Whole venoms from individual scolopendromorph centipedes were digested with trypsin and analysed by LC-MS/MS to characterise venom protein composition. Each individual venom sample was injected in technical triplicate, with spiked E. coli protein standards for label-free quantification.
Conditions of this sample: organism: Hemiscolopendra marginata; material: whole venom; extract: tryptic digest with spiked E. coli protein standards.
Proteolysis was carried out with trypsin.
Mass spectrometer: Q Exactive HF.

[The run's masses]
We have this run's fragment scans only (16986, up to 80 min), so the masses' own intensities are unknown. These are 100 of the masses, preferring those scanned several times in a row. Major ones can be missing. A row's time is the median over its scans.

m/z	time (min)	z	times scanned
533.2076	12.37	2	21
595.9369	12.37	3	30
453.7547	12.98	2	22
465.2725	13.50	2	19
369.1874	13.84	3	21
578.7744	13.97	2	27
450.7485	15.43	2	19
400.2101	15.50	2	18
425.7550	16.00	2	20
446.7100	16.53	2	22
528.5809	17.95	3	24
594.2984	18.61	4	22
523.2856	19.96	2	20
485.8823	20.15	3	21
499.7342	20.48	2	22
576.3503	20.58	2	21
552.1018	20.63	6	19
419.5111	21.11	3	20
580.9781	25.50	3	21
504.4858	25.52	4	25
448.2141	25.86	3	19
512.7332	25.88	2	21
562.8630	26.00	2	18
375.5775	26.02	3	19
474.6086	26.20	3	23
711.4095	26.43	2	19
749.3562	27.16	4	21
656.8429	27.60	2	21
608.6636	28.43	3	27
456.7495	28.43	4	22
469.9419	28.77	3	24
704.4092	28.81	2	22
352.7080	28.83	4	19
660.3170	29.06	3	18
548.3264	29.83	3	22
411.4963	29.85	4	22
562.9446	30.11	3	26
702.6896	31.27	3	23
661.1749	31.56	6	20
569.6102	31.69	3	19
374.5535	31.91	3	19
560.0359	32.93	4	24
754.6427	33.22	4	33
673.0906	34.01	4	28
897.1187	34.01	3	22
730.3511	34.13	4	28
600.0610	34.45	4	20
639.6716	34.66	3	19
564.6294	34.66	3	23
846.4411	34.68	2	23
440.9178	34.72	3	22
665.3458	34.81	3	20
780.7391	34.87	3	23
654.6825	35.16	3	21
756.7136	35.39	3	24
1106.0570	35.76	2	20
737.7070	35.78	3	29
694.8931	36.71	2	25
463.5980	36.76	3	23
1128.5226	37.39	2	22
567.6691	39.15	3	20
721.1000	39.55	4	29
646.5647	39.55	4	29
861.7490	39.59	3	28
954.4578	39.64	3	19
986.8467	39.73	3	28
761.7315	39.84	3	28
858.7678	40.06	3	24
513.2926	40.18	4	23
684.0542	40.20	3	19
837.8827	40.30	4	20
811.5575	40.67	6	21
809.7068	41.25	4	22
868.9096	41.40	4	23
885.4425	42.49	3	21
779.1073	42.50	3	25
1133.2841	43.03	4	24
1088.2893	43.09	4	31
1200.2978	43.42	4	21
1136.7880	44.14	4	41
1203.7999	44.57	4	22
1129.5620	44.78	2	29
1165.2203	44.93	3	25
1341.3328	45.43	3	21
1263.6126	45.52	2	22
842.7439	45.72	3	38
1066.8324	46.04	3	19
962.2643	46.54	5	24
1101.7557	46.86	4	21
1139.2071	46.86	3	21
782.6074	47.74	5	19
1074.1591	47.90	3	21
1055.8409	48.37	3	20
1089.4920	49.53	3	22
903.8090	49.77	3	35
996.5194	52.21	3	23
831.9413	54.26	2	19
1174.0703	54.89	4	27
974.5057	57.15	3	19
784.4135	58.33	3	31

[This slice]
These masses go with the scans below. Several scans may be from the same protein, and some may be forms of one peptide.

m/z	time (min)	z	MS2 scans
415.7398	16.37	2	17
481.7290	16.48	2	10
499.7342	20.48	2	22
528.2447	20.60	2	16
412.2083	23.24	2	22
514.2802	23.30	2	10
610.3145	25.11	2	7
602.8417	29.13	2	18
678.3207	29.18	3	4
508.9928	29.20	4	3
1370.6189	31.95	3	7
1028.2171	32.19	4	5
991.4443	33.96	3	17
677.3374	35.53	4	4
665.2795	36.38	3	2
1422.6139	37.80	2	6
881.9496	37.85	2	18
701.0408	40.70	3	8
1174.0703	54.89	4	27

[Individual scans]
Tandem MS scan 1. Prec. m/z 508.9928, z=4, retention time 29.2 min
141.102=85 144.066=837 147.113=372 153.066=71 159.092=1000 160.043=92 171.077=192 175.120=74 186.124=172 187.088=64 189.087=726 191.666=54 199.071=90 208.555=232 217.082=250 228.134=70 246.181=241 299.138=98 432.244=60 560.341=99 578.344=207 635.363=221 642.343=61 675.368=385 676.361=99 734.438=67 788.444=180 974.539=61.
Rank 1: DTDGKYYDTWIDKGEVK (confidence 99%)
Protein: Venom protein (A0A646QDF2, Hemiscolopendra marginata)
Fragment assignments:
* 147.113 = y1
* 159.092 = W immonium
* 186.124 = internal GK
* 189.087 = a2
* 199.071 = b2-H2O
* 217.082 = b2
* 246.181 = y2
* 432.244 = y4
* 560.341 = y5
* 675.368 = y6
* 788.444 = y7
* 974.539 = y8

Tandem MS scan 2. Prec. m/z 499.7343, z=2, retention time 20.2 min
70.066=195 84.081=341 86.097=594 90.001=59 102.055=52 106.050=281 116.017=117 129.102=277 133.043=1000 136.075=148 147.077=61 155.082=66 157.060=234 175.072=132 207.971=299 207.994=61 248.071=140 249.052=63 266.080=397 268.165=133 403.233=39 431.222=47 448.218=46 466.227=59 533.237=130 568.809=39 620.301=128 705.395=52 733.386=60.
Rank 1: SSKYPGLC(+57.02)S (confidence 99%)
Protein: Cysteine-rich venom protein (A0A646QDZ6, Hemiscolopendra marginata)
Fragment assignments:
* 70.066 = P immonium
* 84.081 = K-NH3 immonium
* 86.097 = L/I immonium
* 106.050 = y1
* 133.043 = C(cam) immonium
* 136.075 = Y immonium
* 147.077 = a2
* 155.082 = internal PG
* 157.060 = b2-H2O
* 175.072 = b2
* 248.071 = y2-H2O
* 266.080 = y2
* 268.165 = internal PGL
* 448.218 = b4-H2O
* 466.227 = b4
* 533.237 = y5
* 620.301 = b6
* 705.395 = a7
* 733.386 = b7

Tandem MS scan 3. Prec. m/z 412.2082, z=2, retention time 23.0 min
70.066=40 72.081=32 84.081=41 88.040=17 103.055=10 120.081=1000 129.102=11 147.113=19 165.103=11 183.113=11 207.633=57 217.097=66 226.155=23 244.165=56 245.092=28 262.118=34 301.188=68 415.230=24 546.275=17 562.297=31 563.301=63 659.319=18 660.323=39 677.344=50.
Rank 1: FNFNGPK (confidence 99%)
Protein: Cysteine-rich venom protein (A0A646QDZ6, Hemiscolopendra marginata)
Fragment assignments:
* 70.066 = P immonium
* 84.081 = K-NH3 immonium
* 120.081 = F immonium
* 129.102 = y1-H2O
* 147.113 = y1
* 226.155 = y2-H2O
* 244.165 = y2
* 245.092 = b2-NH3
* 262.118 = b2
* 301.188 = y3
* 415.230 = y4
* 562.297 = y5
* 659.319 = y6-NH3

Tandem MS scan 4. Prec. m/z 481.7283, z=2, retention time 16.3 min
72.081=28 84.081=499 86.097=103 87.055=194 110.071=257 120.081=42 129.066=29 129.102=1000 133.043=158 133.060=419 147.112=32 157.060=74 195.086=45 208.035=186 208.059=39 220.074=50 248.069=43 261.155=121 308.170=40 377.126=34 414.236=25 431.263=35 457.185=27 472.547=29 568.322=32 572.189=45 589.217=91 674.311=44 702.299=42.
Rank 1: C(+57.02)SFHGIKN (confidence 99%)
Protein: Venom protein (A0A646QDJ2, Hemiscolopendra marginata)
Fragment assignments:
* 84.081 = K-NH3 immonium
* 86.097 = L/I immonium
* 87.055 = N immonium
* 110.071 = H immonium
* 120.081 = F immonium
* 133.043 = a1
* 133.060 = y1
* 220.074 = a2
* 248.069 = b2
* 261.155 = y2
* 308.170 = internal HGI
* 377.126 = b3-H2O
* 414.236 = y4-NH3
* 431.263 = y4
* 568.322 = y5
* 589.217 = b5
* 702.299 = b6

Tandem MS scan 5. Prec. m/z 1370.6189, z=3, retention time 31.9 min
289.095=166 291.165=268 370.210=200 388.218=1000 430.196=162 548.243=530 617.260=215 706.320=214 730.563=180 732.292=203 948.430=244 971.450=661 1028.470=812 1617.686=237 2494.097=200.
Rank 1: KADDGQAYVFC(+57.02)QYAPGGNYQDQSVYKQGPPASAC(+57.02)PSGK (confidence 60%)
Protein: Cysteine-rich venom protein (A0A646QDZ6, Hemiscolopendra marginata), if the peptide is right
Fragment assignments:
* 289.095 = internal C(+57.02)Q
* 291.165 = y3
* 370.210 = y4-H2O
* 388.218 = y4
* 430.196 = b4
* 548.243 = y5
* 617.260 = internal PGGNYQ
* 706.320 = y7
* 948.430 = b9
* 971.450 = y10
* 1028.470 = y11
* 1617.686 = b14

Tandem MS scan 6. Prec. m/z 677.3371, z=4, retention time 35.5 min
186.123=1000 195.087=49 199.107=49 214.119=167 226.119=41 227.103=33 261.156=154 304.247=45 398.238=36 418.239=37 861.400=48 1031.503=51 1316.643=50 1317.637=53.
Rank 1: NVGSQFGHFVGIFPEKC(+57.02)SFHGIKN (confidence 60%)
Protein: Venom protein (A0A646QDJ2, Hemiscolopendra marginata), if the peptide is right
Fragment assignments:
* 186.123 = a2
* 195.087 = internal GH
* 199.107 = internal PE-CO
* 214.119 = b2
* 227.103 = internal PE
* 261.156 = y2
* 1316.643 = y11
* 1317.637 = y11 isotope

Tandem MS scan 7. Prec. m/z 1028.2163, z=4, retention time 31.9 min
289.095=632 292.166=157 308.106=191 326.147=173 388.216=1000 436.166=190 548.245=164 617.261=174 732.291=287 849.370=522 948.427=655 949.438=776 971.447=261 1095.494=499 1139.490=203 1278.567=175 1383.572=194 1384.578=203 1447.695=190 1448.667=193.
Rank 1: KADDGQAYVFC(+57.02)QYAPGGNYQDQSVYKQGPPASAC(+57.02)PSGK (confidence 60%)
Protein: Cysteine-rich venom protein (A0A646QDZ6, Hemiscolopendra marginata), if the peptide is right
Fragment assignments:
* 289.095 = internal C(+57.02)Q
* 292.166 = internal YK
* 308.106 = internal FC(+57.02)
* 388.216 = y4
* 548.245 = y5
* 617.261 = internal PGGNYQ
* 849.370 = b8
* 948.427 = b9
* 949.438 = b9 isotope
* 971.447 = y10
* 1095.494 = b10
* 1139.490 = y12-NH3
* 1383.572 = b12
* 1384.578 = b12 isotope
* 1447.695 = y14

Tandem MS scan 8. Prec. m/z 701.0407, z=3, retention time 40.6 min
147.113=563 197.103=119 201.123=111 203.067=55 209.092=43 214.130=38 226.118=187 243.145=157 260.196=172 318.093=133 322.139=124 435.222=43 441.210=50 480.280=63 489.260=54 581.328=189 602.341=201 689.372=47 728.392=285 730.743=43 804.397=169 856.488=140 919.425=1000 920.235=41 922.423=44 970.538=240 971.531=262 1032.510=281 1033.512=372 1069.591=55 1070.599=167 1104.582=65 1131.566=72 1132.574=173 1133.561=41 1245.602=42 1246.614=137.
Rank 1: GRQFLSDDIVNKFTGYLK (confidence 99%)
Protein: Venom protein (A0A646QCB8, Hemiscolopendra marginata)
Fragment assignments:
* 147.113 = y1
* 197.103 = b2-NH3
* 201.123 = internal LS
* 203.067 = internal SD
* 214.130 = b2
* 243.145 = internal NK
* 260.196 = y2
* 318.093 = internal SDD
* 322.139 = internal TGY
* 435.222 = internal TGYL
* 480.280 = y4
* 489.260 = b4
* 581.328 = y5
* 602.341 = b5
* 689.372 = b6
* 728.392 = y6
* 804.397 = b7
* 856.488 = y7
* 919.425 = b8
* 970.538 = y8
* 1032.510 = b9
* 1069.591 = y9
* 1131.566 = b10

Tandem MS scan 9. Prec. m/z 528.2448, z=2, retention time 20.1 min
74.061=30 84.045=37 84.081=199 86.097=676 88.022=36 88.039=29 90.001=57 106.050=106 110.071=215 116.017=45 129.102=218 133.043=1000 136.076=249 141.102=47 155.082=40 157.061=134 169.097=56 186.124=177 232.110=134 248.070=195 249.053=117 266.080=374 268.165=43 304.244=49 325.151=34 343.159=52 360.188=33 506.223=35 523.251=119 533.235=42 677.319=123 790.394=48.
Rank 1: (+57.02)-SSKYPGLC(+57.02)S (confidence 40%); SSK(+57.02)YPGLC(+57.02)S (confidence 35%)
The site of the modification is ambiguous.
Protein: Cysteine-rich venom protein (A0A646QDZ6, Hemiscolopendra marginata), if the peptide is right
Fragment assignments for the leading candidate:
* 84.081 = K-NH3 immonium
* 86.097 = L/I immonium
* 88.039 = y1-H2O
* 106.050 = y1
* 133.043 = C(cam) immonium
* 136.076 = Y immonium
* 155.082 = internal PG
* 248.070 = y2-H2O
* 266.080 = y2
* 268.165 = internal PGL
* 343.159 = b3-NH3
* 360.188 = b3
* 506.223 = b4-NH3
* 523.251 = b4
* 533.235 = y5
* 677.319 = b6

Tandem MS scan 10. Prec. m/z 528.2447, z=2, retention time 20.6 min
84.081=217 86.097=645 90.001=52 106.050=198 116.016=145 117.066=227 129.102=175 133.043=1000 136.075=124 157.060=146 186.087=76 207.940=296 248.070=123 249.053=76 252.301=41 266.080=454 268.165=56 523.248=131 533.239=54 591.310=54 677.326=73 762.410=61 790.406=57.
Rank 1: SSK(+57.02)YPGLC(+57.02)S (confidence 35%); (+57.02)-SSKYPGLC(+57.02)S (confidence 35%)
The site of the modification is ambiguous.
Protein: Cysteine-rich venom protein (A0A646QDZ6, Hemiscolopendra marginata), if the peptide is right
Fragment assignments for the leading candidate:
* 86.097 = L/I immonium
* 106.050 = y1
* 133.043 = C(cam) immonium
* 136.075 = Y immonium
* 157.060 = b2-H2O
* 248.070 = y2-H2O
* 266.080 = y2
* 268.165 = internal PGL
* 523.248 = b4
* 533.239 = y5
* 677.326 = b6
* 762.410 = a7
* 790.406 = b7

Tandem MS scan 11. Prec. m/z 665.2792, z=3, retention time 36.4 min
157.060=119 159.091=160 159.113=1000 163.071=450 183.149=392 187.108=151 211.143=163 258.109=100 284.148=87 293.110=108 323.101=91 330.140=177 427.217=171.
Rank 1: NSQYGQFYEQPLTDC(+57.02)SG (confidence 60%)
Protein: Venom protein (A0A646QDF2, Hemiscolopendra marginata), if the peptide is right
Fragment assignments:
* 163.071 = y2
* 323.101 = y3
* 330.140 = b3
* 427.217 = internal PLTD

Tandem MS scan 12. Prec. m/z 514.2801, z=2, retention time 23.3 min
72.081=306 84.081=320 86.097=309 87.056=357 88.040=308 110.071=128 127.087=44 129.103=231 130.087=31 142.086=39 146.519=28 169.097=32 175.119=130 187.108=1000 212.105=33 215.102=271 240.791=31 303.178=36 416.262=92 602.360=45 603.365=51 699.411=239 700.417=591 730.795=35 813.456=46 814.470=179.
Rank 1: DVNPSVLQR (confidence 99%)
Protein: Cysteine-rich venom protein (A0A646QDZ6, Hemiscolopendra marginata)
Fragment assignments:
* 72.081 = V immonium
* 86.097 = L/I immonium
* 87.056 = N immonium
* 88.040 = a1
* 175.119 = y1
* 187.108 = a2
* 215.102 = b2
* 303.178 = y2
* 416.262 = y3
* 602.360 = y5
* 699.411 = y6
* 813.456 = y7

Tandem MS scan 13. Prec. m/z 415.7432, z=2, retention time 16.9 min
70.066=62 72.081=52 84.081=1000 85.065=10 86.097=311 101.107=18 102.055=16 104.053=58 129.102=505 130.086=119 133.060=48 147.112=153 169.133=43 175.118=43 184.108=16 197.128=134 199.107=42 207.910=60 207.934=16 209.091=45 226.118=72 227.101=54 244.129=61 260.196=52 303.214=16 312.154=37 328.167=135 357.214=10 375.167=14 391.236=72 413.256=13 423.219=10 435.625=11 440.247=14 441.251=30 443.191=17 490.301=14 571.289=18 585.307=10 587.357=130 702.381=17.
Rank 1: KDPVMLK (confidence 99%)
Protein: Venom protein (A0A646QDF2, Hemiscolopendra marginata)
Fragment assignments:
* 70.066 = P immonium
* 72.081 = V immonium
* 84.081 = K-NH3 immonium
* 86.097 = L/I immonium
* 101.107 = a1
* 104.053 = M immonium
* 129.102 = y1-H2O
* 130.086 = y1-NH3
* 147.112 = y1
* 226.118 = b2-H2O
* 227.101 = b2-NH3
* 244.129 = b2
* 260.196 = y2
* 312.154 = internal DPV
* 328.167 = internal PVM
* 391.236 = y3
* 423.219 = b4-NH3
* 440.247 = b4
* 441.251 = internal PVML
* 443.191 = internal DPVM
* 490.301 = y4
* 571.289 = b5
* 587.357 = y5
* 702.381 = y6

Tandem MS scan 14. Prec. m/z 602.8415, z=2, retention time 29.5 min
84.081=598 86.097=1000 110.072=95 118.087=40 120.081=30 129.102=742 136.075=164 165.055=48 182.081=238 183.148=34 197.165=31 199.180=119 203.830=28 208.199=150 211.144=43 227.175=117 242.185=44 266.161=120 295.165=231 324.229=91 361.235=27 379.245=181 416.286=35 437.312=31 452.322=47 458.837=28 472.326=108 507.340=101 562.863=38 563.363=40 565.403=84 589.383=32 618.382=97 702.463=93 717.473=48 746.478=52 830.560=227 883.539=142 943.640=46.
Rank 1: not identified

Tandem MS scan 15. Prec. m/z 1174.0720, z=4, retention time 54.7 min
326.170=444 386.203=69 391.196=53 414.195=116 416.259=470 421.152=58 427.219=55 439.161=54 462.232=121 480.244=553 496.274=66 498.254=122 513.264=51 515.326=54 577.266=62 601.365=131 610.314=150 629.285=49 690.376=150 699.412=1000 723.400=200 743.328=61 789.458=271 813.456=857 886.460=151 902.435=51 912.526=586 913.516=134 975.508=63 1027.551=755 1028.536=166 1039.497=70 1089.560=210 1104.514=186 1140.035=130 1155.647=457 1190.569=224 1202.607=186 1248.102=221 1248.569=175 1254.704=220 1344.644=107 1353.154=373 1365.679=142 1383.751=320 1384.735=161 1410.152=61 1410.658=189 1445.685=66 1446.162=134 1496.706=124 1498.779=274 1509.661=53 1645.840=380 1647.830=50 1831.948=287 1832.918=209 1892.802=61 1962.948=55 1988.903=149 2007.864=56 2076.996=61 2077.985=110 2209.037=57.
Rank 1: not identified

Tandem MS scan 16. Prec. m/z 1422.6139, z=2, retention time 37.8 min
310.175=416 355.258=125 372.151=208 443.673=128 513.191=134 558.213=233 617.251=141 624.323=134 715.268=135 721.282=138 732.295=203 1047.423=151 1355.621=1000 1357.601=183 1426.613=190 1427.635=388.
Rank 1: ADDGQAYVFC(+57.02)QYAPGGNYQDQSVYK (confidence 60%)
Protein: Cysteine-rich venom protein (A0A646QDZ6, Hemiscolopendra marginata), if the peptide is right
Fragment assignments:
* 310.175 = y2
* 372.151 = internal QDQ
* 558.213 = b6
* 721.282 = b7
* 1355.621 = y12

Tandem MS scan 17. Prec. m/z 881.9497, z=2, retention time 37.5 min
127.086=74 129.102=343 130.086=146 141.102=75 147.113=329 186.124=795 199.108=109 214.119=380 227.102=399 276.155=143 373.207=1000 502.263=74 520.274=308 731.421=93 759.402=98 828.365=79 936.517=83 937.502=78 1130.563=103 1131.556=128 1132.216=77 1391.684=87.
Rank 1: NVGSQFGHFVGIFPEK (confidence 90%)
Protein: Venom protein (A0A646QDJ2, Hemiscolopendra marginata)
Fragment assignments:
* 129.102 = y1-H2O
* 130.086 = y1-NH3
* 147.113 = y1
* 186.124 = a2
* 199.108 = internal PE-CO
* 214.119 = b2
* 227.102 = internal PE
* 276.155 = y2
* 373.207 = y3
* 502.263 = y4-H2O
* 520.274 = y4
* 936.517 = y8

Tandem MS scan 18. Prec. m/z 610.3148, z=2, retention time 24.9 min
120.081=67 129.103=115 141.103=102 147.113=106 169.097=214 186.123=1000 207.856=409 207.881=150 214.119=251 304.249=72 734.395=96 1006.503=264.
Rank 1: NVGSQFGHFVK (confidence 90%)
Protein: Venom protein (A0A646QCB8, Hemiscolopendra marginata)
Fragment assignments:
* 120.081 = F immonium
* 129.103 = y1-H2O
* 147.113 = y1
* 186.123 = a2
* 214.119 = b2
* 734.395 = y6
* 1006.503 = y9

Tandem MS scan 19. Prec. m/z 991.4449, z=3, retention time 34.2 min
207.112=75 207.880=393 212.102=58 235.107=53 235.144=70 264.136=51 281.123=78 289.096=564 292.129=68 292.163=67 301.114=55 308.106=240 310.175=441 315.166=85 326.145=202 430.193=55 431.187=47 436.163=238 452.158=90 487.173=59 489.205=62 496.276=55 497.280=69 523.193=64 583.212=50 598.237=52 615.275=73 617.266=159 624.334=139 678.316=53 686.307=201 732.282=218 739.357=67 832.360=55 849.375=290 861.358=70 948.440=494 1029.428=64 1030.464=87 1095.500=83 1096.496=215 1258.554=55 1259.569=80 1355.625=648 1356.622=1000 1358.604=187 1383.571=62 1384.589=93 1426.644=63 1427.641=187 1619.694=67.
Rank 1: KADDGQAYVFC(+57.02)QYAPGGNYQDQSVYK (confidence 99%)
Protein: Cysteine-rich venom protein (A0A646QDZ6, Hemiscolopendra marginata)
Fragment assignments:
* 212.102 = internal PGG
* 235.107 = b5-H2O²⁺
* 292.163 = y2-H2O
* 301.114 = internal DGQ
* 310.175 = y2
* 315.166 = b3
* 326.145 = internal PGGN
* 430.193 = b4
* 436.163 = internal FC(+57.02)Q
* 452.158 = internal C(+57.02)QY
* 489.205 = internal PGGNY
* 496.276 = y4
* 523.193 = internal C(+57.02)QYA
* 598.237 = b6-NH3
* 615.275 = b6
* 617.266 = internal PGGNYQ
* 624.334 = y5
* 678.316 = y12²⁺
* 686.307 = b7
* 739.357 = y6
* 832.360 = b8-NH3
* 849.375 = b8
* 948.440 = b9
* 1030.464 = y8
* 1095.500 = b10
* 1258.554 = y11
* 1355.625 = y12
* 1356.622 = y12 isotope
* 1426.644 = y13

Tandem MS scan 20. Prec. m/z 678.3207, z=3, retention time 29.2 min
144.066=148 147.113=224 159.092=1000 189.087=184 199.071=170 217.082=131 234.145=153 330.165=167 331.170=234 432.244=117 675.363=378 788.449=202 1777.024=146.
Same neutral mass as scan 1, in a different charge state and at about the same time. Shared peaks include that scan's b2, y1, y4, y6 and y7.
Rank 1: DTDGKYYDTWIDKGEVK (confidence 90%)
Protein: Venom protein (A0A646QDF2, Hemiscolopendra marginata)
Fragment assignments:
* 147.113 = y1
* 159.092 = W immonium
* 189.087 = a2
* 199.071 = b2-H2O
* 217.082 = b2
* 432.244 = y4
* 675.363 = y6
* 788.449 = y7

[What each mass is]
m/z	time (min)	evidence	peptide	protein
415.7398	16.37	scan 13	KDPVMLK	Venom protein (A0A646QDF2)
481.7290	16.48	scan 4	C(+57.02)SFHGIKN	Venom protein (A0A646QDJ2)
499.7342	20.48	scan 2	SSKYPGLC(+57.02)S	Cysteine-rich venom protein (A0A646QDZ6)
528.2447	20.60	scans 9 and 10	(+57.02)-SSKYPGLC(+57.02)S (only a guess)	Cysteine-rich venom protein (A0A646QDZ6), if the peptide is right
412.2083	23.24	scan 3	FNFNGPK	Cysteine-rich venom protein (A0A646QDZ6)
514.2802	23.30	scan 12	DVNPSVLQR	Cysteine-rich venom protein (A0A646QDZ6)
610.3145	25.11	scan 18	NVGSQFGHFVK	Venom protein (A0A646QCB8)
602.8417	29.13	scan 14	unknown	-
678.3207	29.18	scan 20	DTDGKYYDTWIDKGEVK	Venom protein (A0A646QDF2)
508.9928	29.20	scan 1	DTDGKYYDTWIDKGEVK	Venom protein (A0A646QDF2)
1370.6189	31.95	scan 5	KADDGQAYVFC(+57.02)QYAPGGNYQDQSVYKQGPPASAC(+57.02)PSGK (uncertain)	Cysteine-rich venom protein (A0A646QDZ6), if the peptide is right
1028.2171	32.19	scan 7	KADDGQAYVFC(+57.02)QYAPGGNYQDQSVYKQGPPASAC(+57.02)PSGK (uncertain)	Cysteine-rich venom protein (A0A646QDZ6), if the peptide is right
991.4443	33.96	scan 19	KADDGQAYVFC(+57.02)QYAPGGNYQDQSVYK	Cysteine-rich venom protein (A0A646QDZ6)
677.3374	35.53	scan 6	NVGSQFGHFVGIFPEKC(+57.02)SFHGIKN (uncertain)	Venom protein (A0A646QDJ2), if the peptide is right
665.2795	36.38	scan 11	NSQYGQFYEQPLTDC(+57.02)SG (uncertain)	Venom protein (A0A646QDF2), if the peptide is right
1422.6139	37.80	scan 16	ADDGQAYVFC(+57.02)QYAPGGNYQDQSVYK (uncertain)	Cysteine-rich venom protein (A0A646QDZ6), if the peptide is right
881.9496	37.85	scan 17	NVGSQFGHFVGIFPEK	Venom protein (A0A646QDJ2)
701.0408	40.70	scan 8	GRQFLSDDIVNKFTGYLK	Venom protein (A0A646QCB8)
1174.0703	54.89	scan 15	unknown	-

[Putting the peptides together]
- Scans 1, 13 and 20: 2 peptides of Venom protein (A0A646QDF2, Hemiscolopendra marginata). These scans cover residues 91-114 of its 178 residues. Scan 11 may belong here too.
- Scans 2, 3, 12 and 19: 4 peptides of Cysteine-rich venom protein (A0A646QDZ6, Hemiscolopendra marginata). These scans cover residues 128-143, 166-191 and 204-212 of its 212 residues. Scans 5, 7, 9, 10 and 16 may belong here too.
- Scans 4 and 17: 2 peptides of Venom protein (A0A646QDJ2, Hemiscolopendra marginata). These scans cover residues 159-182 of its 182 residues. Scan 6 may belong here too.
- Scans 8 and 18: 2 peptides of Venom protein (A0A646QCB8, Hemiscolopendra marginata). These scans cover residues 142-170 of its 179 residues.